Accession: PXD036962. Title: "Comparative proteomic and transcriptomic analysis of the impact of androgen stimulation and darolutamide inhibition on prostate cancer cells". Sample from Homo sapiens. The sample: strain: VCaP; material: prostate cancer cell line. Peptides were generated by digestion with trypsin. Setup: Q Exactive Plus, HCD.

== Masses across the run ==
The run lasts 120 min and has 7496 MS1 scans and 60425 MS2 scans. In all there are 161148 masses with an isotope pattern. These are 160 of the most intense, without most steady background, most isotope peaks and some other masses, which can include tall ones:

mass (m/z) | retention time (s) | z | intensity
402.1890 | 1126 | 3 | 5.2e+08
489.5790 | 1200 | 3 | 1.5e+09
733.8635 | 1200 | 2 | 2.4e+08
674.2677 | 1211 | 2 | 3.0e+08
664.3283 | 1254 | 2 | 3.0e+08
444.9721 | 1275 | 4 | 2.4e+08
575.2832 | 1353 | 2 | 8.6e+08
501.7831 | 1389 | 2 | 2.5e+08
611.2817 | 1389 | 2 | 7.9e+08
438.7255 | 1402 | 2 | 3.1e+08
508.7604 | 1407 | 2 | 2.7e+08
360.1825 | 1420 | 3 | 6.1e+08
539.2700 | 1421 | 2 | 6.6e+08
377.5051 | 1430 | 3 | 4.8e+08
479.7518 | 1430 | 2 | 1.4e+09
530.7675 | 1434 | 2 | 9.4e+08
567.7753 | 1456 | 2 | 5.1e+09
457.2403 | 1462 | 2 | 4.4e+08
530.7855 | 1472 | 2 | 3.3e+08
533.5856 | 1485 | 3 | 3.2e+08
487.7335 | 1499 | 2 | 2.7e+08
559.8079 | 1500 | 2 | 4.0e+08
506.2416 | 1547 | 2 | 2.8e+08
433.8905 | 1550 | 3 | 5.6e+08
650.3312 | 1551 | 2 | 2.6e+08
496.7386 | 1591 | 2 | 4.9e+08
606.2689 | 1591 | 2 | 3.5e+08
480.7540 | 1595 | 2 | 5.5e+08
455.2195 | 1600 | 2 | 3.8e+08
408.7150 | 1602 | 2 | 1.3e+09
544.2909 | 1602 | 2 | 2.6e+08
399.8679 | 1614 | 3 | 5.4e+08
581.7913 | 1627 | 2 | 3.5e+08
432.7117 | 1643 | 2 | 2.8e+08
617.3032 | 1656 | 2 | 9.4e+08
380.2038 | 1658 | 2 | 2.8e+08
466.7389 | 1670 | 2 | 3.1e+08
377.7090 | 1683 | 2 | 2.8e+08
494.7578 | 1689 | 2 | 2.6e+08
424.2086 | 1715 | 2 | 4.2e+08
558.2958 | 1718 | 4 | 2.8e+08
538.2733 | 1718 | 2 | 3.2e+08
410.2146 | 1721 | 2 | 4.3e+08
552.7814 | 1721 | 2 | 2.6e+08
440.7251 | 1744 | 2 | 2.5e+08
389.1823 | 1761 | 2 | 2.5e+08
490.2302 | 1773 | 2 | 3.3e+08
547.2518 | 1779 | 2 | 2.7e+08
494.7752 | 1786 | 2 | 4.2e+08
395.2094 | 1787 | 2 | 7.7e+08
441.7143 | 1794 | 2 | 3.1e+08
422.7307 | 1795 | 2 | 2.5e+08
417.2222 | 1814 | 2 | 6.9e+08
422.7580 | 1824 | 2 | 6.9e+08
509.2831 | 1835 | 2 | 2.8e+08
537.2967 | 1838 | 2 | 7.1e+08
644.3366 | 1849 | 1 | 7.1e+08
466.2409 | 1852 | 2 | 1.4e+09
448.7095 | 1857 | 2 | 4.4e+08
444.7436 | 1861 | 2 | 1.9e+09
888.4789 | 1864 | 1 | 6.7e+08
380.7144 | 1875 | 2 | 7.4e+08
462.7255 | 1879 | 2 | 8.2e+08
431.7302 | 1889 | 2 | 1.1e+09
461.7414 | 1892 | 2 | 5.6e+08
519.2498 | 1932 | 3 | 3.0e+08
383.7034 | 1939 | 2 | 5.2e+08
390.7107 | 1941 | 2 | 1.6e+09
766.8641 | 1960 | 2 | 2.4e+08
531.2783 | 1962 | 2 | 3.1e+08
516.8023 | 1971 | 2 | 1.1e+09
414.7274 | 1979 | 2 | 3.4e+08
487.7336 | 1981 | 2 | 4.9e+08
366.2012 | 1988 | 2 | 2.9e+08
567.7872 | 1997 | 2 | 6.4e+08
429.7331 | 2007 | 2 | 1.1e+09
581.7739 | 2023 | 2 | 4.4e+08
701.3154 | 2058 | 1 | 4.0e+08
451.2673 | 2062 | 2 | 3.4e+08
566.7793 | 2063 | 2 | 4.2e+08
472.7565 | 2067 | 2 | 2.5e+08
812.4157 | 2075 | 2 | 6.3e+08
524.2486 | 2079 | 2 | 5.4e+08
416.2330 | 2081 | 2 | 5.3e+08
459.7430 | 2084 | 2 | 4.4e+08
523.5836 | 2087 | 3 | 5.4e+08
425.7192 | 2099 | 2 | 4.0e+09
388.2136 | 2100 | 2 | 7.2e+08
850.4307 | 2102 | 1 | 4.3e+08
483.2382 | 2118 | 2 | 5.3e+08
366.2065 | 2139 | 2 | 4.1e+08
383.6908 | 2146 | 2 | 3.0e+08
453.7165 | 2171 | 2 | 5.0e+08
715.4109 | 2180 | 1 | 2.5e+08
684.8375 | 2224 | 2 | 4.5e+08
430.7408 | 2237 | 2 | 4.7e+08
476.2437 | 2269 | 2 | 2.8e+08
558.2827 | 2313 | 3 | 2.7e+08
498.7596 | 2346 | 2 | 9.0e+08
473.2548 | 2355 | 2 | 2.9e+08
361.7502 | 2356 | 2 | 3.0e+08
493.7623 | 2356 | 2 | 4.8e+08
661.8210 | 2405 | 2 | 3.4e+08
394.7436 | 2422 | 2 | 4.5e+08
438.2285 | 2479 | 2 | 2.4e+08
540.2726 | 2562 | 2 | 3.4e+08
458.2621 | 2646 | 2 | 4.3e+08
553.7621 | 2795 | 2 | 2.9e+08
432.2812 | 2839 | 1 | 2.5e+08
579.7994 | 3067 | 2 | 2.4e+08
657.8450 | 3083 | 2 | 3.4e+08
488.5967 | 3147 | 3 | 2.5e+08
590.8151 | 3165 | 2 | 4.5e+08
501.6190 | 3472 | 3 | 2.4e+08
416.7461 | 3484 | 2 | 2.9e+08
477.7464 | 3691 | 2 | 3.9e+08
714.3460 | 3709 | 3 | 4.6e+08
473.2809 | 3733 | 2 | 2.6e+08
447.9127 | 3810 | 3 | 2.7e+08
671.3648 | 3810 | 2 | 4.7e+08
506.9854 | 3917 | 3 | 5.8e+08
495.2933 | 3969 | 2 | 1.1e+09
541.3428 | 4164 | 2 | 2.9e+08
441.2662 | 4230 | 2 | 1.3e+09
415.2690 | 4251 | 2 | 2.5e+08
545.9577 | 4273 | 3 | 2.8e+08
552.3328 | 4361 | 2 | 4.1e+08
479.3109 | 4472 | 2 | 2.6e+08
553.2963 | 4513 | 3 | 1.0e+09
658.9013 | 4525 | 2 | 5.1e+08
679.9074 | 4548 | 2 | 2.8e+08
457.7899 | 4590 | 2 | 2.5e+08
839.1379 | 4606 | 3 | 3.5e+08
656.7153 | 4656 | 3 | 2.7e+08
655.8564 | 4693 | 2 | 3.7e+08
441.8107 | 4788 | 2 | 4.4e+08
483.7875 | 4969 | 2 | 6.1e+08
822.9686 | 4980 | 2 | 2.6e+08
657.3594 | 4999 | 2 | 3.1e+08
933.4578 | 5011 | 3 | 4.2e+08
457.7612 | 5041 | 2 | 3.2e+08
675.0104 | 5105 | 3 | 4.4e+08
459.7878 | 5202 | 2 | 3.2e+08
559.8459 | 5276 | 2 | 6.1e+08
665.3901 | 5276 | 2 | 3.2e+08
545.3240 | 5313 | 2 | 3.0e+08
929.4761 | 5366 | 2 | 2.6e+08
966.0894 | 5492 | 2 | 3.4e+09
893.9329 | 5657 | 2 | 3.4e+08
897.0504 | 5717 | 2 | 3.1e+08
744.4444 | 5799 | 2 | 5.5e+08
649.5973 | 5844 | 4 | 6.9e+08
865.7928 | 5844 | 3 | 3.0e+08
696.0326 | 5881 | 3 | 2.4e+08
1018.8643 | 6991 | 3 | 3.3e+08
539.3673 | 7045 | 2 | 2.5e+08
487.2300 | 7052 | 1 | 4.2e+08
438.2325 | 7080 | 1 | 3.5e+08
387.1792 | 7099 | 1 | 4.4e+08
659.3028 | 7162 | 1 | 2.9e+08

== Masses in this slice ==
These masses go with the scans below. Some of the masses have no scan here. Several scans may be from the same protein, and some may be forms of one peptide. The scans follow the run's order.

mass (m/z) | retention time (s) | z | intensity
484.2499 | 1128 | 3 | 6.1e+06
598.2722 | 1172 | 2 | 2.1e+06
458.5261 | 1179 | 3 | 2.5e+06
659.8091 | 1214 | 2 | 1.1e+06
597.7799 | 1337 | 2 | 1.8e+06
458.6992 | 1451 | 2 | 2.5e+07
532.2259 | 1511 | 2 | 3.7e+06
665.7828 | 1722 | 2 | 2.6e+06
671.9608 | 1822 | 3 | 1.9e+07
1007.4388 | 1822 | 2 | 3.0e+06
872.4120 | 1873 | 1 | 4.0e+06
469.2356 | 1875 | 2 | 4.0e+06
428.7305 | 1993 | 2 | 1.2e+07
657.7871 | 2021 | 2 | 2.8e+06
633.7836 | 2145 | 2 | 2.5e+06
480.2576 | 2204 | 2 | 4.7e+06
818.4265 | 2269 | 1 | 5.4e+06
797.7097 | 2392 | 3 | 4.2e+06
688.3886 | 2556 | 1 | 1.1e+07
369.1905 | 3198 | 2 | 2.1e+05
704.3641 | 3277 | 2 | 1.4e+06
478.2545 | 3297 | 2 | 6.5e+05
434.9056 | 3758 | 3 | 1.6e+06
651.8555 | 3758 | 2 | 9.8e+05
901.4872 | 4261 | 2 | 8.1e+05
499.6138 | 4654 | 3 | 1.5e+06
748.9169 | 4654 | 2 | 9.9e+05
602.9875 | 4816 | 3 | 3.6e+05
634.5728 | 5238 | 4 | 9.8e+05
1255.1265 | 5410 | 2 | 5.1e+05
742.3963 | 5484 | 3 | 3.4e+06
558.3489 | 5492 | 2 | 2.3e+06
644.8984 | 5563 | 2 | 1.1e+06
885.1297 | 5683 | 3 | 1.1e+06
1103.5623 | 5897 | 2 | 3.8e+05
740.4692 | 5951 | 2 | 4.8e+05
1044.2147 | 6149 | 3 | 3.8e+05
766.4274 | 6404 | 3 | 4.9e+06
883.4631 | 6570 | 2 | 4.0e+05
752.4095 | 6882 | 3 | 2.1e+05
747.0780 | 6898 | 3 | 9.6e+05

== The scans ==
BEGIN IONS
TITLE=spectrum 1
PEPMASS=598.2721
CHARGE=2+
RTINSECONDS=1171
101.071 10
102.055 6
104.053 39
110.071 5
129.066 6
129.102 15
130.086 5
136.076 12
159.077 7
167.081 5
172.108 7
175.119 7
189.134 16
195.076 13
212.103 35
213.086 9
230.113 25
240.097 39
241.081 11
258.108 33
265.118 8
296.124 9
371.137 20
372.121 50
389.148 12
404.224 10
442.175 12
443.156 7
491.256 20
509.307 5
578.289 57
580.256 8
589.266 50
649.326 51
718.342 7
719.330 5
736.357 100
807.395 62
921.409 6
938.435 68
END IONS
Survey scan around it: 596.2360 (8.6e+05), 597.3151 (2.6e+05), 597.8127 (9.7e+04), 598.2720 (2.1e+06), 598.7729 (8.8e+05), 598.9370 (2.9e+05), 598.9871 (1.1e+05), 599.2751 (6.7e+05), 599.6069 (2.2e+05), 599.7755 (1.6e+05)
Ions assigned: 189.134 y1 +R(+14.02) | 404.224 y3 +SQ | 491.256 y4 +S | 578.289 y5 +S | 649.326 y6 +A | 736.357 y7 +S | 807.395 y8 +A | 938.435 y9 +M | 258.108 b2 +QE | 389.148 b3 +M | 172.108 y1-17 | 718.342 y7-18 | 719.330 y7-17 | 921.409 y9-17 | 240.097 b2-18 | 241.081 b2-17 | 371.137 b3-18 | 372.121 b3-17 | 442.175 b4-18 | 443.156 b4-17 | 101.071 a1 | 230.113 a2 | 589.266 precursor-18^2+ | 159.077 int(AS) | 102.055 immonium E | 104.053 immonium M
Candidate: QEMASASSSQR(+14.02)
Estimated confidence: 90%

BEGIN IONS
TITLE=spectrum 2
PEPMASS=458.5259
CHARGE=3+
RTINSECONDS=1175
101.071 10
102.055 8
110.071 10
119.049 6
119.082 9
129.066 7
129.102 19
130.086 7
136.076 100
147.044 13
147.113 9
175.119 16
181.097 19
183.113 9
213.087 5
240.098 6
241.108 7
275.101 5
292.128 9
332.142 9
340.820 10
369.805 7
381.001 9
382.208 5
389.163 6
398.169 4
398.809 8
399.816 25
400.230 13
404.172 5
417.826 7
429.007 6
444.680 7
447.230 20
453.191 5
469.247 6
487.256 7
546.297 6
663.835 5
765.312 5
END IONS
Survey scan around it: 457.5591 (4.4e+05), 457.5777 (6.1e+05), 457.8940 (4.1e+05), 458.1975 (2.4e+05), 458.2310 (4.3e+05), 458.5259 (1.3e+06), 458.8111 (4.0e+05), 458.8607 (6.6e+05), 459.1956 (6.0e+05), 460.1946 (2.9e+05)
Ions assigned: 175.119 y1 +R | 400.230 y3 +PQ | 487.256 y4 +S | 292.128 b2 +YQ | 469.247 y4-18 | 404.172 y8-18^2+ | 275.101 b2-17 | 101.071 immonium Q | 102.055 immonium E | 136.076 immonium Y
Candidate: YQEQGGEASPQR + an aluminium ion in place of three protons (+23.958 Da) (site open)
Estimated confidence: 40%

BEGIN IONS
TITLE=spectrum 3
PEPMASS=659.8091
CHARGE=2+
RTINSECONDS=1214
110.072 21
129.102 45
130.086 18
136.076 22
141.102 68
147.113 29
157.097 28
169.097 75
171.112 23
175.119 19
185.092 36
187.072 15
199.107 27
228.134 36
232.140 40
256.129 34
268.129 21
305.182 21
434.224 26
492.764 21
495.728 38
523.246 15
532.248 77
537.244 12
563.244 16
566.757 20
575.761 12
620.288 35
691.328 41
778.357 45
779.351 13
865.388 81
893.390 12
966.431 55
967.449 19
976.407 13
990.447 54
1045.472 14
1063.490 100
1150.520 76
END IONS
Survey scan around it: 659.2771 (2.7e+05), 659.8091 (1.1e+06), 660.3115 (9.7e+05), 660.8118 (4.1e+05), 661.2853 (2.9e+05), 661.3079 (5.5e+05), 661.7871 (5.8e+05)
Ions assigned: 147.113 y1 +K | 305.182 y3 +GT | 434.224 y4 +E | 620.288 y6 +GE | 691.328 y7 +A | 778.357 y8 +S | 865.388 y9 +S | 966.431 y10 +T | 1063.490 y11 +P | 532.248 y11^2+ | 1150.520 y12 +S | 575.761 y12^2+ | 169.097 b2 +AP | 256.129 b3 +S | 129.102 y1-18 | 130.086 y1-17 | 1045.472 y11-18 | 566.757 y12-18^2+ | 523.246 b6-18 | 141.102 a2 | 228.134 a3 | 157.097 int(PS-28) | 171.112 int(PT-28) | 185.092 int(PS) | 187.072 int(GE) | 199.107 int(PT)
Candidate: APSPTSSAGEEGTK
Estimated confidence: 99%

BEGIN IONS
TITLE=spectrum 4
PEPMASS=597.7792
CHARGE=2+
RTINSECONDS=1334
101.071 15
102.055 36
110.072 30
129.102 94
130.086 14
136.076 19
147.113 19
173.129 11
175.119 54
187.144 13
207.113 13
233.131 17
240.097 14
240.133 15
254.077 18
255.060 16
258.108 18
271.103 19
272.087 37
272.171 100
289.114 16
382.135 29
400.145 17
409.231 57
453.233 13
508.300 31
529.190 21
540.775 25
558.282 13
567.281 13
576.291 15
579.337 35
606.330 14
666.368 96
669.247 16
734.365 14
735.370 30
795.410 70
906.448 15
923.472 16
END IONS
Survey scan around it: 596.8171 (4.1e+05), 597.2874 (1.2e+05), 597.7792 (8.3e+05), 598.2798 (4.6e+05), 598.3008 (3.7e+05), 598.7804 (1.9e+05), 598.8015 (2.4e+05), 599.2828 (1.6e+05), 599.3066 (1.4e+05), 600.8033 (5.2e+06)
Ions assigned: 175.119 y1 +R | 272.171 y2 +P | 409.231 y3 +H | 508.300 y4 +V | 579.337 y5 +A | 666.368 y6 +S | 795.410 y7 +E | 923.472 y8 +Q | 272.087 b2 +(+27.99)-NE | 400.145 b3 +Q | 529.190 b4 +E | 906.448 y8-17 | 453.233 y8-18^2+ | 254.077 b2-18 | 255.060 b2-17 | 382.135 b3-18 | 669.247 b6-18 | 240.097 int(EQ-18) | 258.108 int(EQ) | 101.071 immonium Q | 102.055 immonium E | 110.072 immonium H
Candidate: (+27.99)-NEQESAVHPR
Estimated confidence: 85%

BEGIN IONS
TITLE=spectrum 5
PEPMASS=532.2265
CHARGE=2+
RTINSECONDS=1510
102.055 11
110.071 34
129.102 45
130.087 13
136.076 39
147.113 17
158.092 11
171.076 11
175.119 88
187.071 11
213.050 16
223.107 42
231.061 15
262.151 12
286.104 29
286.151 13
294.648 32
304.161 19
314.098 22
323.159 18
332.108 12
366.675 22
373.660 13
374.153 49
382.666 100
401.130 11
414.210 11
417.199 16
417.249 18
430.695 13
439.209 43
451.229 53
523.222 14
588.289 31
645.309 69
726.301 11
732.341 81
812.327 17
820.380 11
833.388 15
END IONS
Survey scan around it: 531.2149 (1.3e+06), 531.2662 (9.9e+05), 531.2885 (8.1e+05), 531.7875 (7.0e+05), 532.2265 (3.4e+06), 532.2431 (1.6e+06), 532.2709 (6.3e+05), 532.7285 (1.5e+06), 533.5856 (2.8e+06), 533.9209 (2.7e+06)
Ions assigned: 175.119 y1 +R | 304.161 y2 +E | 451.229 y3 +F | 588.289 y4 +H | 294.648 y4^2+ | 645.309 y5 +G | 323.159 y5^2+ | 732.341 y6 +S | 366.675 y6^2+ | 833.388 y7 +T | 417.199 y7^2+ | 231.061 b2 +(+27.99)-SD | 332.108 b3 +T | 158.092 y1-17 | 286.151 y2-18 | 213.050 b2-18 | 314.098 b3-18 | 401.130 b4-18 | 523.222 precursor-18^2+ | 102.055 immonium E | 110.071 immonium H
Candidate: (+27.99)-SDTSGHFER
Estimated confidence: 90%

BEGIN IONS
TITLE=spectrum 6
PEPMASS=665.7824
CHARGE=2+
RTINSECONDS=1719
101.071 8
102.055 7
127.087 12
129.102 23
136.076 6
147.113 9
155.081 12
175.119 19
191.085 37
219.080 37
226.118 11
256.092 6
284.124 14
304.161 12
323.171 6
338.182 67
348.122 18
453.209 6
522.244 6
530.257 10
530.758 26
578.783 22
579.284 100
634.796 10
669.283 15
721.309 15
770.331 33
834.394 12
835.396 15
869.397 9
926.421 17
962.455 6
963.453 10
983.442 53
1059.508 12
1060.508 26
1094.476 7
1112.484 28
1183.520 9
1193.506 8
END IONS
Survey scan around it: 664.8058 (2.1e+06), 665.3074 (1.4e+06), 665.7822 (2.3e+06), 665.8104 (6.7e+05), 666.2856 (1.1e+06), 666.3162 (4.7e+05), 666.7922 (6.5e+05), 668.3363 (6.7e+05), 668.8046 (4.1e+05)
Ions assigned: 175.119 y1 +R | 338.182 y2 +Y | 453.209 y3 +D | 669.283 y5 +SE | 770.331 y6 +T | 869.397 y7 +V | 926.421 y8 +G | 983.442 y9 +G | 1112.484 y10 +E | 1183.520 y11 +A | 219.080 b2 +M(+15.99)A | 348.122 b3 +E | 1094.476 y10-18 | 155.081 b2-64 | 284.124 b3-64 | 191.085 a2 | 102.055 immonium E | 136.076 immonium Y
Candidate: M(+15.99)AEGGVTSEDYR
Estimated confidence: 99%
Further peaks fit a co-eluting peptide: GDPPQLSNSEER, charge 2, m/z 664.81; its peaks: 304.161 y2 | 721.309 y6 | 834.394 y7 | 962.455 y8 | 1059.508 y9

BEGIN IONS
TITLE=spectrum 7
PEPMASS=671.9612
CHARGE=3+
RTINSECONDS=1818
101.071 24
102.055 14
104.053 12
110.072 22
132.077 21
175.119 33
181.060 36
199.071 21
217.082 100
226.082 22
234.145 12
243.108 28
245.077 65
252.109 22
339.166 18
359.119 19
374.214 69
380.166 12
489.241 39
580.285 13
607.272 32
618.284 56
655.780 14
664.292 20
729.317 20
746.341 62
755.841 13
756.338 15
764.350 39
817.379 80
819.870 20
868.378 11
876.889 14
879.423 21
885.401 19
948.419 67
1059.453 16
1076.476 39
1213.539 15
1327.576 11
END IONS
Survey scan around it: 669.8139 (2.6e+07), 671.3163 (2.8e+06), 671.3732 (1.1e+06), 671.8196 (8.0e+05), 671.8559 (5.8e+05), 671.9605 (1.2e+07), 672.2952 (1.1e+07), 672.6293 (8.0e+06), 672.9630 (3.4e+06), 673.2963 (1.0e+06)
Ions assigned: 175.119 y1 +R | 374.214 y3 +AQ | 489.241 y4 +D | 618.284 y5 +E | 746.341 y6 +Q | 817.379 y7 +A | 948.419 y8 +M | 1076.476 y9 +Q | 1213.539 y10 +H | 607.272 y10^2+ | 1327.576 y11 +N | 664.292 y11^2+ | 764.350 y13^2+ +SI | 885.401 y15^2+ +NQ | 245.077 b2 +DE | 359.119 b3 +N | 729.317 y6-17 | 1059.453 y9-17 | 655.780 y11-17^2+ | 755.841 y13-17^2+ | 819.870 y14-17^2+ | 876.889 y15-17^2+ | 217.082 a2 | 243.108 int(NQ) | 252.109 int(NH) | 380.166 int(NHQ) | 101.071 immonium Q | 102.055 immonium E | 104.053 immonium M | 110.072 immonium H | 756.338 y13-17^2+ M+1
Candidate: DENQSINHQMAQEDAQR
Estimated confidence: 99%

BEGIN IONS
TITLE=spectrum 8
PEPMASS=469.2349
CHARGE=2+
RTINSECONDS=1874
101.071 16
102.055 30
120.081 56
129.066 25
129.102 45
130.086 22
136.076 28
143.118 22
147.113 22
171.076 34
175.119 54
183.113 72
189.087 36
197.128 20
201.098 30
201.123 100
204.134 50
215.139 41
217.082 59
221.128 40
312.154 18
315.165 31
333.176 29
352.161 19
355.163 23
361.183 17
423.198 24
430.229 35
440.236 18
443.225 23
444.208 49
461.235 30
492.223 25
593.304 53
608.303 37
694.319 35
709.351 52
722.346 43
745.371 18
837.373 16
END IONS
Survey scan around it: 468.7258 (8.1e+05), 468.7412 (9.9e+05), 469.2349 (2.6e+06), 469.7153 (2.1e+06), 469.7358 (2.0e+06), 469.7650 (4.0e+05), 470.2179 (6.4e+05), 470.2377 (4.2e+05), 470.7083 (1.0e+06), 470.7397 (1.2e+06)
Ions assigned: 147.113 y1 +K | 204.134 y2 +G | 333.176 y3 +E | 461.235 y4 +Q | 608.303 y5 +F | 709.351 y6 +T | 129.102 y1-18 | 130.086 y1-17 | 315.165 y3-18 | 443.225 y4-18 | 444.208 y4-17 | 312.154 b3-18 | 102.055 a1 | 201.123 a2 | 101.071 immonium Q | 120.081 immonium F
Candidate: EVTFQEGK
Estimated confidence: 99%

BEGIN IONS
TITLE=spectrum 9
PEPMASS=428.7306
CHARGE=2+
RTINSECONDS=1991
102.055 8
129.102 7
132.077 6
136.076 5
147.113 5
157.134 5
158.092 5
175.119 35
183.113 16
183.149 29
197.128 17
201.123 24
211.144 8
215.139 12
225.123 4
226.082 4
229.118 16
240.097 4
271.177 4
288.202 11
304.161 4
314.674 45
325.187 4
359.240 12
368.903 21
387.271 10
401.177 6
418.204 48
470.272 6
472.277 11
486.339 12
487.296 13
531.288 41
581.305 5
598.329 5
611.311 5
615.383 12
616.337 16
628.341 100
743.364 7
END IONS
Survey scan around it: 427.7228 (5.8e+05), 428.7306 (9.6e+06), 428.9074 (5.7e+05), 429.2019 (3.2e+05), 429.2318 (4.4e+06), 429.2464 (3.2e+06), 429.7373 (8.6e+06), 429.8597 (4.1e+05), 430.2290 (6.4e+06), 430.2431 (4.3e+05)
Ions assigned: 175.119 y1 +R | 304.161 y2 +E | 418.204 y3 +N | 531.288 y4 +I | 628.341 y5 +P | 314.674 y5^2+ | 743.364 y6 +D | 229.118 b2 +ID | 158.092 y1-17 | 401.177 y3-17 | 611.311 y5-17 | 201.123 a2 | 183.149 int(PI-28) | 211.144 int(PI) | 325.187 int(PIN) | 102.055 immonium E
Candidate: IDPINER
Estimated confidence: 99%

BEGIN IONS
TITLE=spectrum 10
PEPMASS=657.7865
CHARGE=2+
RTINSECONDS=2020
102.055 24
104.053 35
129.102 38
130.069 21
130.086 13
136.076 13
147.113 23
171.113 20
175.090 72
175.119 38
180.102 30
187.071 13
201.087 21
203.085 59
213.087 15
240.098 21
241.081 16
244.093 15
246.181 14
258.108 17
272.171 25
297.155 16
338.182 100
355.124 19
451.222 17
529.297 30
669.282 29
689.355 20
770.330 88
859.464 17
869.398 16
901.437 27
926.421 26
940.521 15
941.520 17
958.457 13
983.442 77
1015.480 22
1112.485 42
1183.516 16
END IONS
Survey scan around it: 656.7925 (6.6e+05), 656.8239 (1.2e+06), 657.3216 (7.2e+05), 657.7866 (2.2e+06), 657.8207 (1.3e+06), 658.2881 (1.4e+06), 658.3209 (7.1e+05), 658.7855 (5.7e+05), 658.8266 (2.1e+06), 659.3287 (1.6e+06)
Against scan 6, this peptide measures about 15.99 Da lighter. The peaks in common include scan 6's y2, y5, y6, y7, y8, y9, y10 and y11. Moved by the same mass: that scan's b2 to 203.085.
Ions assigned: 175.119 y1 +R | 338.182 y2 +Y | 669.282 y5 +SED | 770.330 y6 +T | 869.398 y7 +V | 926.421 y8 +G | 983.442 y9 +G | 1112.485 y10 +E | 1183.516 y11 +A | 203.085 b2 +MA | 175.090 a2 | 187.071 int(EG) | 201.087 int(AE) | 240.098 int(AEG-18) | 244.093 int(EGG) | 258.108 int(AEG) | 102.055 immonium E | 104.053 immonium M | 136.076 immonium Y
Candidate: MAEGGVTSEDYR
Estimated confidence: 99%

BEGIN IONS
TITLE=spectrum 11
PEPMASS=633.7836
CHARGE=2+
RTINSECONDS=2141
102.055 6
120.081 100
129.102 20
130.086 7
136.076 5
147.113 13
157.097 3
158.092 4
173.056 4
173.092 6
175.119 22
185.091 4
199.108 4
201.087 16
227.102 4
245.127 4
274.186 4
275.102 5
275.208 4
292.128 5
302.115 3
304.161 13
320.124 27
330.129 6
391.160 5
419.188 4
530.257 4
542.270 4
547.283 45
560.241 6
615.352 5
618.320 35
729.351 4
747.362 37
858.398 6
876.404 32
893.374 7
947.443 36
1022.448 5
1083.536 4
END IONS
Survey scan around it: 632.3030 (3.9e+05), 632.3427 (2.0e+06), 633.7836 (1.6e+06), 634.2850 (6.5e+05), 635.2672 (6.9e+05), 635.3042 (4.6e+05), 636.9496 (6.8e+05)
Ions assigned: 175.119 y1 +R | 547.283 y5 | 618.320 y6 +A | 747.362 y7 +E | 876.404 y8 +E | 947.443 y9 +A | 173.056 b2 +DG | 320.124 b3 +F | 391.160 b4 +A | 158.092 y1-17 | 245.127 y2-17 | 530.257 y5-17 | 729.351 y7-18 | 858.398 y8-18 | 302.115 b3-18 | 292.128 a3 | 157.097 int(PS-28) | 173.092 int(AE-28) | 185.091 int(PS) | 201.087 int(AE) | 330.129 int(AEE) | 102.055 immonium E | 120.081 immonium F
Candidate: DGFAEEAPSTSR
Estimated confidence: 99%

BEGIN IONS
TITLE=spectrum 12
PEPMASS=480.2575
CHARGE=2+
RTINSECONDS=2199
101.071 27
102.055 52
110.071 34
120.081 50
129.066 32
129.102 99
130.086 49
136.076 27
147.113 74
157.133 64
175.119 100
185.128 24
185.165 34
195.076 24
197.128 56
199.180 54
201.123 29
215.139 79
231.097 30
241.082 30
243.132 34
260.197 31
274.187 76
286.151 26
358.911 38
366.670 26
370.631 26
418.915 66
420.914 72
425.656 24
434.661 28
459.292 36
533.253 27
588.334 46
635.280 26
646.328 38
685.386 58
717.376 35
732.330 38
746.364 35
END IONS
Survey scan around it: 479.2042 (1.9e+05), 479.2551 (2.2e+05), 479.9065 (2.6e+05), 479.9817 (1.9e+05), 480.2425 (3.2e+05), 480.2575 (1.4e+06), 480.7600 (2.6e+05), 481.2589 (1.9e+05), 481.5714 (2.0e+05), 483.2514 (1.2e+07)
Ions assigned: 147.113 y1 +K | 533.253 y4 +QEE | 646.328 y5 +L | 717.376 y6 +A | 243.132 b2 +EL | 129.102 y1-18 | 130.086 y1-17 | 102.055 a1 | 215.139 a2 | 101.071 immonium Q
Candidate: ELALQEEK
Estimated confidence: 85%

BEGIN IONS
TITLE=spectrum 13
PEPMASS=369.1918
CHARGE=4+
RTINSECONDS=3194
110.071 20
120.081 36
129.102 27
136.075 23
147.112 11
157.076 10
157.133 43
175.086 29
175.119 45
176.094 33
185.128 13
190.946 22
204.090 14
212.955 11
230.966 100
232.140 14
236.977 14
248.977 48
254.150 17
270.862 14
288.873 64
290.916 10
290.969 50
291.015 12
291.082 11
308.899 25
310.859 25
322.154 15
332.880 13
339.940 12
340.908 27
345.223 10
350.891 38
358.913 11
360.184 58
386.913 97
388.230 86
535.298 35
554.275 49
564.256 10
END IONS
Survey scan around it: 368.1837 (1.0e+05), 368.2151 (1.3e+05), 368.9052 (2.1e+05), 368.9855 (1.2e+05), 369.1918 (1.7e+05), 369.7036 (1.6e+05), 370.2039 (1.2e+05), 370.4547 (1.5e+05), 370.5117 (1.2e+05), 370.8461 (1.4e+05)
Ions assigned: none made
Candidate: no confident match

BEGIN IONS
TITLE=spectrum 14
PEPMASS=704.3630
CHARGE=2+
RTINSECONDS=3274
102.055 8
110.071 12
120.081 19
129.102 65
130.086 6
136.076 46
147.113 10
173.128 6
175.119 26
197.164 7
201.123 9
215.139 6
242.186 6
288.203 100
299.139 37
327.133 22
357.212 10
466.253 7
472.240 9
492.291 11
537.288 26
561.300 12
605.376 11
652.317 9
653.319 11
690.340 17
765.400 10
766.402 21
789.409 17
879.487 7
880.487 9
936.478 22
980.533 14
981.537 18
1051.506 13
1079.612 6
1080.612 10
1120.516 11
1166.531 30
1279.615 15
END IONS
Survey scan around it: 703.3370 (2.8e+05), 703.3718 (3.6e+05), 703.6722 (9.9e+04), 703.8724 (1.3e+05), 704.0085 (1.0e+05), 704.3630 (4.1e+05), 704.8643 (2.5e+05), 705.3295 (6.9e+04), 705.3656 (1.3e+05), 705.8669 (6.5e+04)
Ions assigned: 175.119 y1 +R | 288.203 y2 +I | 561.300 y5 +TGD | 690.340 y6 +E | 789.409 y7 +V | 936.478 y8 +F | 1051.506 y9 +D | 1166.531 y10 +D | 1279.615 y11 +L | 242.186 b2 +KL | 357.212 b3 +D | 472.240 b4 +D | 1120.516 b10 | 102.055 immonium E | 120.081 immonium F
Candidate: KLDDFVETGDIR
Estimated confidence: 99%

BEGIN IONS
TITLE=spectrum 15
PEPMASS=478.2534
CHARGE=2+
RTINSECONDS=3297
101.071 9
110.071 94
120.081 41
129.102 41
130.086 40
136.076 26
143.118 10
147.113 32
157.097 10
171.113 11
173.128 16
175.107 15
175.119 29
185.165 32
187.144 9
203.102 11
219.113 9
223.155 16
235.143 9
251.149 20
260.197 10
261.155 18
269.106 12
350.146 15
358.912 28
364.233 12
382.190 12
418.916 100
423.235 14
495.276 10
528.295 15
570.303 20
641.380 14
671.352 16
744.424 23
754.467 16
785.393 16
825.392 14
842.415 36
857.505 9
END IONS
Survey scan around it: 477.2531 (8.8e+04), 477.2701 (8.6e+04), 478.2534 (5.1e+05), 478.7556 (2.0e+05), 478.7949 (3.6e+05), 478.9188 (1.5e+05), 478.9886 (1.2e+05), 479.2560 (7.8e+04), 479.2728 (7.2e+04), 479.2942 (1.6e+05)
Ions assigned: 175.119 y1 +R | 423.235 y3 +TF | 570.303 y4 +F | 671.352 y5 +T | 785.393 y6 +N | 842.415 y7 +G | 171.113 b2 +LG | 825.392 y7-17 | 143.118 a2 | 120.081 immonium F
Candidate: LGNTFTFR
Estimated confidence: 99%

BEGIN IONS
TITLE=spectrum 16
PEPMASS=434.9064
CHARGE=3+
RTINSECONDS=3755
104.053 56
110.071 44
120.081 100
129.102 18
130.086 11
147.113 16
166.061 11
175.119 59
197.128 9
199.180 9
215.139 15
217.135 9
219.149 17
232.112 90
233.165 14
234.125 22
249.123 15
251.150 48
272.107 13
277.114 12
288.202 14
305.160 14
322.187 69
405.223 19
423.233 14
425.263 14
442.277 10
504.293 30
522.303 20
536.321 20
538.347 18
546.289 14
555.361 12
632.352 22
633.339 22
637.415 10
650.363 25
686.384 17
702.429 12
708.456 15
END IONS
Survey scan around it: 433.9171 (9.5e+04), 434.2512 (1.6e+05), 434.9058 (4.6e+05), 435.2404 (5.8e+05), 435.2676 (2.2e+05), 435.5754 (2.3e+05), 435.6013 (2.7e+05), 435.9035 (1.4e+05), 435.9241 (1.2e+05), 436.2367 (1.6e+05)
Ions assigned: 175.119 y1 +R | 536.321 y4 +TLF | 650.363 y5 +N | 251.150 b2 +LH | 322.187 b3 +A | 423.233 b4 +T | 522.303 b5 +V | 305.160 y2-17 | 632.352 y5-18 | 633.339 y5-17 | 405.223 b4-18 | 504.293 b5-18 | 197.128 int(TL-18) | 215.139 int(TL) | 104.053 immonium M | 110.071 immonium H | 120.081 immonium F
Candidate: LHATVMNTLFR
Estimated confidence: 99%

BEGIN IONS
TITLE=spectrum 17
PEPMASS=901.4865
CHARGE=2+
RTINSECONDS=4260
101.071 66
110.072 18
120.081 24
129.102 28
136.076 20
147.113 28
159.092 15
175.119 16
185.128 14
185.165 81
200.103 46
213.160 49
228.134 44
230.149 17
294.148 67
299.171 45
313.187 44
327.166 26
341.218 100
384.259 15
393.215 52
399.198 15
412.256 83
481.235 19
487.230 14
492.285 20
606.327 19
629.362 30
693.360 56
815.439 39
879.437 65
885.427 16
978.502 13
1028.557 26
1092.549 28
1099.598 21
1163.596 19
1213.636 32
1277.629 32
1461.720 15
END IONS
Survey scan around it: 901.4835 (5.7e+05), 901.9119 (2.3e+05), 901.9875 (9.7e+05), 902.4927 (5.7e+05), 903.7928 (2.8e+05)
Ions assigned: 147.113 y1 +K | 294.148 y2 +M(+15.99) | 393.215 y3 +V | 492.285 y4 +V | 606.327 y5 +N | 693.360 y6 +S | 879.437 y7 +W | 978.502 y8 +V | 1092.549 y9 +N | 1163.596 y10 +A | 1277.629 y11 +N | 213.160 b2 +IV | 341.218 b3 +Q | 412.256 b4 +A | 129.102 y1-18 | 230.149 y2-64 | 629.362 y6-64 | 815.439 y7-64 | 1028.557 y9-64 | 1213.636 y11-64 | 185.165 a2 | 384.259 a4 | 185.128 int(AL) | 200.103 int(QA) | 228.134 int(VQ) | 299.171 int(VQA) | 313.187 int(QAL) | 399.198 int(NANV) | 487.230 int(NVWS) | 101.071 immonium Q | 159.092 immonium W
Candidate: IVQALNANVWSNVVM(+15.99)K
Estimated confidence: 99%

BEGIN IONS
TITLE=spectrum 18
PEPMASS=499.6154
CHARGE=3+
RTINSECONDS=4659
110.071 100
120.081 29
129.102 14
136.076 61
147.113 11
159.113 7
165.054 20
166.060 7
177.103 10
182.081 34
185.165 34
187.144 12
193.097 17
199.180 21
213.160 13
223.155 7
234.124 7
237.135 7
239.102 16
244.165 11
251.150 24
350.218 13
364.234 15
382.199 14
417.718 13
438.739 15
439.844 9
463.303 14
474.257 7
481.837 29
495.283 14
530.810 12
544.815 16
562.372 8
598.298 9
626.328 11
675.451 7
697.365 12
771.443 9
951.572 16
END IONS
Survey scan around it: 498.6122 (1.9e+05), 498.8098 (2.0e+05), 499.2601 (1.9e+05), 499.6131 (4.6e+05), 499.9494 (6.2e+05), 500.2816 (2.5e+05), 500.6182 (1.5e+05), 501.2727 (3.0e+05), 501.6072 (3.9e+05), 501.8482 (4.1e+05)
Ions assigned: 182.081 y1 +Y | 239.102 y2 +G | 213.160 b2 +VL | 463.303 b4 +LH | 562.372 b5 +V | 675.451 b6 +L | 951.572 b8 +FE | 544.815 b9^2+ +H | 185.165 a2 | 223.155 int(LH-28) | 237.135 int(HV) | 251.150 int(LH) | 350.218 int(LHV) | 364.234 int(LLH) | 110.071 immonium H | 120.081 immonium F | 136.076 immonium Y
Candidate: VLLHVLFEHAVGY
Estimated confidence: 99%

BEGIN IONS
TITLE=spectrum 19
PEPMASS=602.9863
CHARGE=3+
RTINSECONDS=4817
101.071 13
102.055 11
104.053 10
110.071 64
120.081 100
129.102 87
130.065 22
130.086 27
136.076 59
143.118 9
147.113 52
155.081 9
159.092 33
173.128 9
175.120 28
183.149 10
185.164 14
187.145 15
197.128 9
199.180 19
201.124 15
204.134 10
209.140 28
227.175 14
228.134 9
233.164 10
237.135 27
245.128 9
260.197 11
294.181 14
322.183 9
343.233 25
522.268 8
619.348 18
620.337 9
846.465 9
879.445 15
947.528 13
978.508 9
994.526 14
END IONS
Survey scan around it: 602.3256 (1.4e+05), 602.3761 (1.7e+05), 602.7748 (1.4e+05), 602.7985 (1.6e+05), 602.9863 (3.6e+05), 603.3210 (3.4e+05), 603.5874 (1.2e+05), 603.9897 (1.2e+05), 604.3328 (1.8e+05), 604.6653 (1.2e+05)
Ions assigned: 147.113 y1 +K | 294.181 y2 +F | 204.134 y3^2+ +L | 619.348 y5 +PD | 994.526 y8 +DIF | 237.135 b2 +HV | 522.268 b5 +IGD | 129.102 y1-18 | 130.086 y1-17 | 209.140 a2 | 245.128 int(FP) | 110.071 immonium H | 120.081 immonium F | 136.076 immonium Y
Candidate: HVIGDYKDIFPDLFK
Estimated confidence: 99%

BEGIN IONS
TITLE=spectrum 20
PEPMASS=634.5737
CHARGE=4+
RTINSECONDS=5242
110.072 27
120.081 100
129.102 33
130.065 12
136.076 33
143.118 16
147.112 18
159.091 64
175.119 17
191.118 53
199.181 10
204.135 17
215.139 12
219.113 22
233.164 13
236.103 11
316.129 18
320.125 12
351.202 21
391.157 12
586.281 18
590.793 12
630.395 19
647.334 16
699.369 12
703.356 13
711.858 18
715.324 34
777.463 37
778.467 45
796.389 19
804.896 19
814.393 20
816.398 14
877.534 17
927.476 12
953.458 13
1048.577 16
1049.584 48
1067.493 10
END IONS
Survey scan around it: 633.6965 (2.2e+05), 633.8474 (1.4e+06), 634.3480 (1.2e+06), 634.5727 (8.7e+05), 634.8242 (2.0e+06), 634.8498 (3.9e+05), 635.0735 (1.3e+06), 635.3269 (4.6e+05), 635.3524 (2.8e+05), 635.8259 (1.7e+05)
Ions assigned: 147.112 y1 +K | 204.135 y2 +G | 351.202 y3 +F | 816.398 y7 | 953.458 y8 +H | 1067.493 y9 +N | 590.793 y10^2+ +L | 647.334 y11^2+ +L | 711.858 y12^2+ +E | 804.896 y13^2+ +W | 715.324 b7 | 814.393 b8 +V | 927.476 b9 +I | 129.102 y1-18 | 796.389 b8-18 | 316.129 int(WE) | 110.072 immonium H | 120.081 immonium F | 159.091 immonium W
Candidate: (+27.99)-TVGGKEDVIWELLNHAQEHFGK
Estimated confidence: 80%

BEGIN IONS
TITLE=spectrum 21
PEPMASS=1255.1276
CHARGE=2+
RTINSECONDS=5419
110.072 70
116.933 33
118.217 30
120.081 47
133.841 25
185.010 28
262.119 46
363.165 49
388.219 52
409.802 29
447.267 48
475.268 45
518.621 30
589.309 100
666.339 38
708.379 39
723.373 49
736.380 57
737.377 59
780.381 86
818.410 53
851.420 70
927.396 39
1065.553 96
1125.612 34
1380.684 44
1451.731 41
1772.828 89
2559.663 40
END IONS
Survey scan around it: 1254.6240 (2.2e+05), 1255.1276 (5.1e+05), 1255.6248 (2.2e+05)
Ions assigned: 666.339 y6 | 723.373 y7 +G | 780.381 y8 +G | 851.420 y9 +A | 1065.553 y11 +TL | 1380.684 y14 +N(+0.98)TV | 1451.731 y15 +A | 363.165 b3 +TFN | 927.396 b8-18 | 120.081 immonium F
Candidate: TFNYNFSALAN(+0.98)TVTLAGGPSFTSK
Estimated confidence: 85%

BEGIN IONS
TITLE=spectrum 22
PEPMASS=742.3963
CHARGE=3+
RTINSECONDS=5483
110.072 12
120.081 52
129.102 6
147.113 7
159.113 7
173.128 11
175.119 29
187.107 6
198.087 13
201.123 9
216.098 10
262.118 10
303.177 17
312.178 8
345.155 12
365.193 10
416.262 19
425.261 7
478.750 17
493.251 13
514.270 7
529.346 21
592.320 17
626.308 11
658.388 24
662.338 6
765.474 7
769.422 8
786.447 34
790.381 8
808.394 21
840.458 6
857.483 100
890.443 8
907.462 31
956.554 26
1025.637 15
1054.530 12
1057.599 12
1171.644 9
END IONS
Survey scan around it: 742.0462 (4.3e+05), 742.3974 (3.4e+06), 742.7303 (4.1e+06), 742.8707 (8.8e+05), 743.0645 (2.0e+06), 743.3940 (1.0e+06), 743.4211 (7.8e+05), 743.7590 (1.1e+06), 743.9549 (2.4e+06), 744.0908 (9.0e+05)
Ions assigned: 175.119 y1 +R | 303.177 y2 +Q | 416.262 y3 +L | 529.346 y4 +L | 658.388 y5 +E | 786.447 y6 +Q | 857.483 y7 +A | 956.554 y8 +V | 1057.599 y9 +T | 1171.644 y10 +N | 365.193 b3 +LNH | 493.251 b4 +Q | 592.320 b5 +V | 808.394 b7 +SE | 907.462 b8 +V | 1054.530 b9 +F | 769.422 y6-17 | 840.458 y7-17 | 790.381 b7-18 | 890.443 b8-17 | 626.308 b11-18^2+ | 159.113 int(VS-28) | 173.128 int(TV-28) | 187.107 int(VS) | 198.087 int(NT-18) | 201.123 int(TV) | 216.098 int(NT) | 262.118 int(FN) | 110.072 immonium H | 120.081 immonium F
Candidate: LNHQVSEVFNTVAQELLQR
Estimated confidence: 99%

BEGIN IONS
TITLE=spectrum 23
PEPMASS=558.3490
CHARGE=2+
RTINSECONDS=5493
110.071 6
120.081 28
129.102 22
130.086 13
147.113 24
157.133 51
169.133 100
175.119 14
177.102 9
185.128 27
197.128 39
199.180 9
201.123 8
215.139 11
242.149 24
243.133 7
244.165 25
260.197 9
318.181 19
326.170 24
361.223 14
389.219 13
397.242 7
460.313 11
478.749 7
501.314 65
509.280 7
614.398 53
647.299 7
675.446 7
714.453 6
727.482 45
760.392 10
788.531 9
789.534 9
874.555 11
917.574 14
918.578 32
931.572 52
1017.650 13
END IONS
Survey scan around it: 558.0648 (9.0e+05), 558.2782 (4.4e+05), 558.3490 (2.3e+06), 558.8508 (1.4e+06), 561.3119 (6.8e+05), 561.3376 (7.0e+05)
Ions assigned: 175.119 y1 +R | 501.314 y5 | 614.398 y6 +I | 727.482 y7 +L | 874.555 y8 +F | 931.572 y9 +G | 185.128 b2 +AL | 242.149 b3 +G | 389.219 b4 +F | 157.133 a2 | 361.223 a4 | 318.181 int(LGF) | 120.081 immonium F
Candidate: ALGFLIGLVGR
Estimated confidence: 99%

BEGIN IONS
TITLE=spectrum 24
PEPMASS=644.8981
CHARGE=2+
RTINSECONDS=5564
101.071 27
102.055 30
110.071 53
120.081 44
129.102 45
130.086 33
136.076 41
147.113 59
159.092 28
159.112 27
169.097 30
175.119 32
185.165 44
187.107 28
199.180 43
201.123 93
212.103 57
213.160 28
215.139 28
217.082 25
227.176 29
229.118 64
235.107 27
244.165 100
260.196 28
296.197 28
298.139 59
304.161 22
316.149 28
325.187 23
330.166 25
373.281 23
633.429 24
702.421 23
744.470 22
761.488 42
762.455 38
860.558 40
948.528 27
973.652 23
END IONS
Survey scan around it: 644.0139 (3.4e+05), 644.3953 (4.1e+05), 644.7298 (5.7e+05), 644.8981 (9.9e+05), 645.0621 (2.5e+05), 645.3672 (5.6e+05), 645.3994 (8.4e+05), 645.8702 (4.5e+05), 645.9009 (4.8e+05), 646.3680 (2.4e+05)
Ions assigned: 147.113 y1 +K | 260.196 y2 +I | 373.281 y3 +L | 633.429 y5 +FL | 761.488 y6 +Q | 860.558 y7 +V | 187.107 b2 +VS | 316.149 b3 +E | 129.102 y1-18 | 130.086 y1-17 | 744.470 y6-17 | 169.097 b2-18 | 298.139 b3-18 | 159.112 a2 | 330.166 int(SEL) | 101.071 immonium Q | 102.055 immonium E | 120.081 immonium F
Candidate: VSELVQFLLIK
Estimated confidence: 99%

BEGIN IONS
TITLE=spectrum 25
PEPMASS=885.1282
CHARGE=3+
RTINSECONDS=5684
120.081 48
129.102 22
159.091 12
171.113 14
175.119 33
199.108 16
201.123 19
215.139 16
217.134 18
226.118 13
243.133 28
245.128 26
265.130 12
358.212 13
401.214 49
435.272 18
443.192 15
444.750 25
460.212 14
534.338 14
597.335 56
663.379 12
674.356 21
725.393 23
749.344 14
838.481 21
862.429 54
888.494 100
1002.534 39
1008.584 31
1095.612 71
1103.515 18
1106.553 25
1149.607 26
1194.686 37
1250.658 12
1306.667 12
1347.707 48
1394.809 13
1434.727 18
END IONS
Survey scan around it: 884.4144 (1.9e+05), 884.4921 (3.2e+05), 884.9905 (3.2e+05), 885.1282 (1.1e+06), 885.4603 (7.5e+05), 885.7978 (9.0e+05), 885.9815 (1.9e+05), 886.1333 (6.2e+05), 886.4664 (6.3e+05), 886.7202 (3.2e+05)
Ions assigned: 175.119 y1 +R | 435.272 y3 +FI | 534.338 y4 +V | 663.379 y5 +E | 888.494 y7 +PQ | 444.750 y7^2+ | 1002.534 y8 +N | 1149.607 y9 +F | 1250.658 y10 +T | 1347.707 y11 +P | 674.356 y11^2+ | 1434.727 y12 +S | 749.344 b6 | 862.429 b7 +I | 1106.553 b9 +PF | 1306.667 b11 +LS | 226.118 b2-17 | 171.113 int(PT-28) | 199.108 int(PT) | 201.123 int(LS) | 217.134 int(PF-28) | 245.128 int(PF) | 358.212 int(IPF) | 120.081 immonium F
Candidate: KNYVEDIPFLSPTFNPQEVFIR
Estimated confidence: 99%

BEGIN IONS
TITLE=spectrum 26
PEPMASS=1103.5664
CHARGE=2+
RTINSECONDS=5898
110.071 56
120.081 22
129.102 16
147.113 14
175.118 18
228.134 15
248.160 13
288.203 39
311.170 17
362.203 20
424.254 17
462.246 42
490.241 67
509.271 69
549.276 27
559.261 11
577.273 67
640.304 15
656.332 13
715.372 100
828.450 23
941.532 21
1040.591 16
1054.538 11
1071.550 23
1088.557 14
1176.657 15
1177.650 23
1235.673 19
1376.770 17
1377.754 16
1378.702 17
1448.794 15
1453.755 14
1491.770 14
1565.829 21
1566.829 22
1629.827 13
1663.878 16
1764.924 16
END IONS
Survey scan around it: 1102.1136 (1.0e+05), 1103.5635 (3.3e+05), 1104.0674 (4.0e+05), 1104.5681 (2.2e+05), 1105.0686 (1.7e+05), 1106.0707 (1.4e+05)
Ions assigned: 147.113 y1 +K | 248.160 y2 +T | 362.203 y3 +N | 509.271 y4 +F | 656.332 y5 +F | 490.241 b5 | 577.273 b6 +S | 129.102 y1-18 | 559.261 b6-18 | 1071.550 b11-17 | 462.246 a5 | 549.276 a6 | 110.071 immonium H | 120.081 immonium F
Candidate: (-17.03)-QLGAHSPSTLLTTLM(+15.99)FFNTK
Estimated confidence: 90%

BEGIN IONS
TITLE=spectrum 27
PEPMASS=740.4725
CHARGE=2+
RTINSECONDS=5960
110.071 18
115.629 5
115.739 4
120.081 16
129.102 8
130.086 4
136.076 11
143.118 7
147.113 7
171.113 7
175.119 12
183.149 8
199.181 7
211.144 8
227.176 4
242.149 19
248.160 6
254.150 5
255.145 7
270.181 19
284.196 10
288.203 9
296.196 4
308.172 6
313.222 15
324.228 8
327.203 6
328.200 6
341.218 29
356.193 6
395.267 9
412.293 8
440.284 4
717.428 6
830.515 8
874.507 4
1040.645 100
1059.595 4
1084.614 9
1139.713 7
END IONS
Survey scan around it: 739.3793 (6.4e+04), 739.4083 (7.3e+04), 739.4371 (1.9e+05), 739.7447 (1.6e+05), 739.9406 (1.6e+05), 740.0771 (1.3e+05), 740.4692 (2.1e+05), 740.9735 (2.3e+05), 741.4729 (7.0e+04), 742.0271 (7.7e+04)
Ions assigned: 175.119 y1 +R | 288.203 y2 +L | 717.428 y7 | 830.515 y8 +L | 1040.645 y10 +PI | 1139.713 y11 +V | 270.181 b3 +VGL | 341.218 b4 +A | 440.284 b5 +V | 129.102 a2 | 313.222 a4 | 412.293 a5 | 143.118 int(GL-28) | 171.113 int(GL) | 183.149 int(PI-28) | 199.181 int(IL-28) | 211.144 int(PI) | 227.176 int(IL) | 242.149 int(GLA) | 284.196 int(LAV) | 324.228 int(PIL)
Candidate: VGLAVPILSTVAALR
Estimated confidence: 90%

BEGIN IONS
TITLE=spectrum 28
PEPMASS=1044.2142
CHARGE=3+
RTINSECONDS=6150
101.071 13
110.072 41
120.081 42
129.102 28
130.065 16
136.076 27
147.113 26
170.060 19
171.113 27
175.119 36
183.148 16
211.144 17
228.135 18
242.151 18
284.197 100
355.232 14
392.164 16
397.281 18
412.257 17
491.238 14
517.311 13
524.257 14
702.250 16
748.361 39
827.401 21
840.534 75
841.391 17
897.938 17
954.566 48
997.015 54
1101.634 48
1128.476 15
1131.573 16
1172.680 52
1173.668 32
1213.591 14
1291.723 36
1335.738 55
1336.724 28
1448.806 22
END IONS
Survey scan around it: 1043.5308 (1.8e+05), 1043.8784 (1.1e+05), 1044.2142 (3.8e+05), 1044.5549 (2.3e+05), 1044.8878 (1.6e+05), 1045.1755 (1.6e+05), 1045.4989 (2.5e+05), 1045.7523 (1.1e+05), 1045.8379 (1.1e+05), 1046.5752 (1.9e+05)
Ions assigned: 175.119 y1 +R | 517.311 y5 | 840.534 y8 +PLL | 954.566 y9 +N | 1101.634 y10 +F | 1172.680 y11 +A | 1335.738 y12 +Y | 1448.806 y13 +L | 171.113 b2 +GI | 284.197 b3 +L | 397.281 b4 +L | 748.361 b14^2+ | 841.391 b15^2+ +W | 897.938 b16^2+ +L | 412.257 y8-17^2+ | 183.148 int(PL-28) | 211.144 int(PL) | 242.151 int(LQ) | 355.232 int(LLQ) | 101.071 immonium Q | 110.072 immonium H | 120.081 immonium F | 136.076 immonium Y
Candidate: GILLQAASDKDMHDWLYAFNPLLAGTIR selected as M+1
Estimated confidence: 90%

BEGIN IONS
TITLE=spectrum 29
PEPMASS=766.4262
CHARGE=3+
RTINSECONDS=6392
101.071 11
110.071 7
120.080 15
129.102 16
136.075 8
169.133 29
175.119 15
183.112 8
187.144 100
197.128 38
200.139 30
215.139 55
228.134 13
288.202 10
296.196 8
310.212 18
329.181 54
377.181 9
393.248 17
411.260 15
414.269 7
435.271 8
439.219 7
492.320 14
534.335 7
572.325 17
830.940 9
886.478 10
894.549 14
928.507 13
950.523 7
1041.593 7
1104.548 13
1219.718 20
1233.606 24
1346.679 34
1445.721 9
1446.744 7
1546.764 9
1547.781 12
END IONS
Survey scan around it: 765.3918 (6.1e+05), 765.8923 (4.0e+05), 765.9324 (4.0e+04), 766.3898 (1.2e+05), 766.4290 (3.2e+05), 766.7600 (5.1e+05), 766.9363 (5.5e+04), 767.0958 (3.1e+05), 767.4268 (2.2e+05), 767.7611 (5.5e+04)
Ions assigned: 175.119 y1 +R | 288.202 y2 +L | 435.271 y3 +F | 572.325 y4 +H | 886.478 y7 +SQV | 1104.548 y8 +W(+31.99) | 1233.606 y9 +E | 1346.679 y10 +I | 928.507 y15^2+ | 215.139 b2 +TL | 329.181 b3 +N | 197.128 b2-18 | 187.144 a2 | 200.139 int(LN-28) | 228.134 int(LN) | 310.212 int(IPV) | 411.260 int(PVLT) | 101.071 immonium Q | 110.071 immonium H | 120.080 immonium F
Candidate: TLNIPVLTVIEW(+31.99)SQVHFLR
Estimated confidence: 90%

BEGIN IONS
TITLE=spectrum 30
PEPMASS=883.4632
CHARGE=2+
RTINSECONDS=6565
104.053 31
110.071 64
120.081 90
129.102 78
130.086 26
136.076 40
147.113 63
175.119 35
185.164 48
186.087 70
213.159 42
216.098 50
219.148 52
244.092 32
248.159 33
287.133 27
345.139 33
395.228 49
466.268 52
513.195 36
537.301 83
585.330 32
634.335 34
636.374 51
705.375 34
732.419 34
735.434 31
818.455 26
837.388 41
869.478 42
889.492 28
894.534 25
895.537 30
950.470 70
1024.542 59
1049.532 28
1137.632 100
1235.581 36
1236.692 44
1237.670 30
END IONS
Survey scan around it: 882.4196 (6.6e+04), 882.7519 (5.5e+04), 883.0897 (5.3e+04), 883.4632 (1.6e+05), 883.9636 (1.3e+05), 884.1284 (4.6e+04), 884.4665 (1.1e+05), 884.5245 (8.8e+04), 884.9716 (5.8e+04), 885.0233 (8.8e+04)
Ions assigned: 147.113 y1 +K | 248.159 y2 +T | 395.228 y3 +F | 466.268 y4 +A | 537.301 y5 +A | 636.374 y6 +V | 735.434 y7 +V | 1024.542 y9 +W(+31.99)A | 1137.632 y10 +L | 1236.692 y11 +V | 186.087 b2 +AN | 287.133 b3 +T | 129.102 y1-18 | 130.086 y1-17 | 513.195 b5-17 | 185.164 int(VL-28) | 213.159 int(VL) | 216.098 int(NT) | 244.092 int(NE) | 345.139 int(TNE) | 120.081 immonium F
Candidate: ANTNEVLW(+31.99)AVVAAFTK
Estimated confidence: 90%

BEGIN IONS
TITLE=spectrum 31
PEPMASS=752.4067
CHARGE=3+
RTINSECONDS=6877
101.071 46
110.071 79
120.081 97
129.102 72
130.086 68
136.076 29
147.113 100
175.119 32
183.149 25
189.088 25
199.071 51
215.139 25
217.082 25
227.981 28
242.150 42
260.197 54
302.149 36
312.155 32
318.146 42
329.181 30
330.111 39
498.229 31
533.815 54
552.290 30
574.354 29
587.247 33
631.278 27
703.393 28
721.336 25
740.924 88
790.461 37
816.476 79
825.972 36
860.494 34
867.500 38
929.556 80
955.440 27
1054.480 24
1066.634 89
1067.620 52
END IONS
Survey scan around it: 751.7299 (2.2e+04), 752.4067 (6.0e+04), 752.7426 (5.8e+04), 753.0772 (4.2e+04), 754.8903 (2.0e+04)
Ions assigned: 147.113 y1 +K | 260.197 y2 +L | 574.354 y5 +SNL | 703.393 y6 +E | 816.476 y7 +L | 929.556 y8 +I | 1066.634 y9 +H | 533.815 y9^2+ | 740.924 y13^2+ | 790.461 y14^2+ +V | 825.972 y15^2+ +A | 217.082 b2 +ES | 129.102 y1-18 | 130.086 y1-17 | 199.071 b2-18 | 312.155 b3-18 | 587.247 b5-18 | 189.088 a2 | 242.150 int(LQ) | 302.149 int(GPF) | 318.146 int(M(+15.99)AV) | 329.181 int(SLQ) | 101.071 immonium Q | 110.071 immonium H | 120.081 immonium F
Candidate: ESLQM(+15.99)AVGPFLHILESNLLK
Estimated confidence: 99%

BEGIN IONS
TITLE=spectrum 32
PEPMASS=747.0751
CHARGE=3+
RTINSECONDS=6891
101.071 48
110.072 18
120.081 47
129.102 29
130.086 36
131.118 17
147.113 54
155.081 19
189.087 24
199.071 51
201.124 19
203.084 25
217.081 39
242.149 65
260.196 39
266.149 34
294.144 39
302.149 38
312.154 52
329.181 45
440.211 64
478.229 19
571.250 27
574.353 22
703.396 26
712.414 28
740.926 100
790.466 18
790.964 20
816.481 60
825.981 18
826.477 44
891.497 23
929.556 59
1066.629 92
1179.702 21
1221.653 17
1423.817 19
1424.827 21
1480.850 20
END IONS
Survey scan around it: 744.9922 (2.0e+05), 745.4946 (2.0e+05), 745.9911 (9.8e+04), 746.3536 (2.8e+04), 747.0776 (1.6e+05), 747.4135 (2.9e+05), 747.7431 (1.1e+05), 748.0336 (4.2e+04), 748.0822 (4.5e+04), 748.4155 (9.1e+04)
Relative to scan 31, this peptide measures about 15.99 Da lighter. Shared peaks include scan 31's y5, y6, y7, y8, y9, y13^2+, y14^2+ and y15^2+.
Ions assigned: 147.113 y1 +K | 260.196 y2 +L | 574.353 y5 +SNL | 703.396 y6 +E | 816.481 y7 +L | 929.556 y8 +I | 1066.629 y9 +H | 1179.702 y10 +L | 1423.817 y12 +PF | 712.414 y12^2+ | 1480.850 y13 +G | 740.926 y13^2+ | 790.466 y14^2+ +V | 825.981 y15^2+ +A | 891.497 y16^2+ +M | 217.081 b2 +ES | 129.102 y1-18 | 130.086 y1-17 | 199.071 b2-18 | 312.154 b3-18 | 440.211 b4-18 | 571.250 b5-18 | 189.087 a2 | 155.081 int(GP) | 201.124 int(SL) | 203.084 int(MA) | 242.149 int(LQ) | 302.149 int(GPF) | 329.181 int(SLQ) | 101.071 immonium Q | 110.072 immonium H | 120.081 immonium F | 790.964 y14^2+ M+1 | 1424.827 y12 M+1
Candidate: ESLQMAVGPFLHILESNLLK
Estimated confidence: 99%

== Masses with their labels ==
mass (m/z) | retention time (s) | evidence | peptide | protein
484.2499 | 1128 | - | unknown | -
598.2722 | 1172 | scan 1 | QEMASASSSQR(+14.02) | HNRNPA1 (or a close relative)
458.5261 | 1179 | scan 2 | YQEQGGEASPQR and an aluminium ion in place of three protons (+23.958 Da), position not fixed by the fragments (only a guess) | DBNL, if the peptide is right
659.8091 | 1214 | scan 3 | APSPTSSAGEEGTK | MTCL2
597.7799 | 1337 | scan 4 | (+27.99)-NEQESAVHPR | DBNL
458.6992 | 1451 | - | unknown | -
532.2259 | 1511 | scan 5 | (+27.99)-SDTSGHFER | ANXA7
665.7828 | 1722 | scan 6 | M(+15.99)AEGGVTSEDYR | ATXN3
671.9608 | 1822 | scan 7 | DENQSINHQMAQEDAQR | ANXA7
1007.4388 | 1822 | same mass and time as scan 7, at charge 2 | DENQSINHQMAQEDAQR | ANXA7
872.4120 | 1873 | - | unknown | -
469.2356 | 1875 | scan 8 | EVTFQEGK | RAB17
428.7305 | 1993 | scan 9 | IDPINER | ATXN3 (or a close relative)
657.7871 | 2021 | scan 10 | MAEGGVTSEDYR | ATXN3
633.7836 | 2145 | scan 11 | DGFAEEAPSTSR | NSMCE3
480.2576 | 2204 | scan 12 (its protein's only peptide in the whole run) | ELALQEEK | AP1AR (rests on one peptide)
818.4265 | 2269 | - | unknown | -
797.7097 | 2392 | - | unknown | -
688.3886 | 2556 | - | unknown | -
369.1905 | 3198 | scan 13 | unknown | -
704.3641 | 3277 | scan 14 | KLDDFVETGDIR | SCARB2
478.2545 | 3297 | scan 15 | LGNTFTFR | KIF1A
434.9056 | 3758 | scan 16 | LHATVMNTLFR | ASCC1 (or a close relative)
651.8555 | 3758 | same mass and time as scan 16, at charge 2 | LHATVMNTLFR | ASCC1 (or a close relative)
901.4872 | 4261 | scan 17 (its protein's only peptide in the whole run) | IVQALNANVWSNVVM(+15.99)K | AAGAB (rests on one peptide)
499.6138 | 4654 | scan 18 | VLLHVLFEHAVGY | NOP56
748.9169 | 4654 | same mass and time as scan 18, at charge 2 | VLLHVLFEHAVGY | NOP56
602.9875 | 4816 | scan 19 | HVIGDYKDIFPDLFK | NSMCE3
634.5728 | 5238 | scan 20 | (+27.99)-TVGGKEDVIWELLNHAQEHFGK (uncertain) | TF of Bos taurus, a contaminant, if the peptide is right
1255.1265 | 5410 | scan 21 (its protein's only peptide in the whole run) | TFNYNFSALAN(+0.98)TVTLAGGPSFTSK | ELAPOR1 (rests on one peptide)
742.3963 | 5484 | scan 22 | LNHQVSEVFNTVAQELLQR | RAB17
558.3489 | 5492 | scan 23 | ALGFLIGLVGR | FAAH2
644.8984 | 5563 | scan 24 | VSELVQFLLIK | NSMCE3
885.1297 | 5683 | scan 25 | KNYVEDIPFLSPTFNPQEVFIR | ACP6
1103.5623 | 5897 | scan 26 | (-17.03)-QLGAHSPSTLLTTLM(+15.99)FFNTK | QRICH1
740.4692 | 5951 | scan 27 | VGLAVPILSTVAALR | USP43
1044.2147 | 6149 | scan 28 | GILLQAASDKDMHDWLYAFNPLLAGTIR selected as M+1 | KIF1A
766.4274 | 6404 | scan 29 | TLNIPVLTVIEW(+31.99)SQVHFLR | SCARB2
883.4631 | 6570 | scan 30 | ANTNEVLW(+31.99)AVVAAFTK | GOLPH3
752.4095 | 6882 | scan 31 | ESLQM(+15.99)AVGPFLHILESNLLK | ACP6
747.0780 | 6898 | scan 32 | ESLQMAVGPFLHILESNLLK | ACP6

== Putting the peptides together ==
- Scans 5 and 7: 2 peptides of Annexin A7 (ANXA7, P20073). These scans cover residues 313-321 and 332-348 of its 488 residues.
- Scans 6, 9 and 10: 2 peptides of Ataxin-3 (ATXN3, P54252). These scans cover residues 48-59 and 104-110 of its 361 residues. 1 of the peptides could also come from a close relative.
- Scans 8 and 22: 2 peptides of Ras-related protein Rab-17 (RAB17, Q9H0T7). These scans cover residues 141-148 and 165-183 of its 212 residues.
- Scans 11, 19 and 24: 3 peptides of Non-structural maintenance of chromosomes element 3 homolog (NSMCE3, Q96MG7). These scans cover residues 41-52, 89-99 and 114-128 of its 304 residues.
- Scans 14 and 29: 2 peptides of Lysosome membrane protein 2 (SCARB2, Q14108). These scans cover residues 135-153 and 391-402 of its 478 residues.
- Scans 15 and 28: 2 peptides of Kinesin-like protein KIF1A (KIF1A, Q12756). These scans cover residues 996-1003 and 1650-1677 of its 1690 residues.
- Scans 25, 31 and 32: 2 peptides of Lysophosphatidic acid phosphatase type 6 (ACP6, Q9NPH0). These scans cover residues 141-162 and 295-314 of its 428 residues.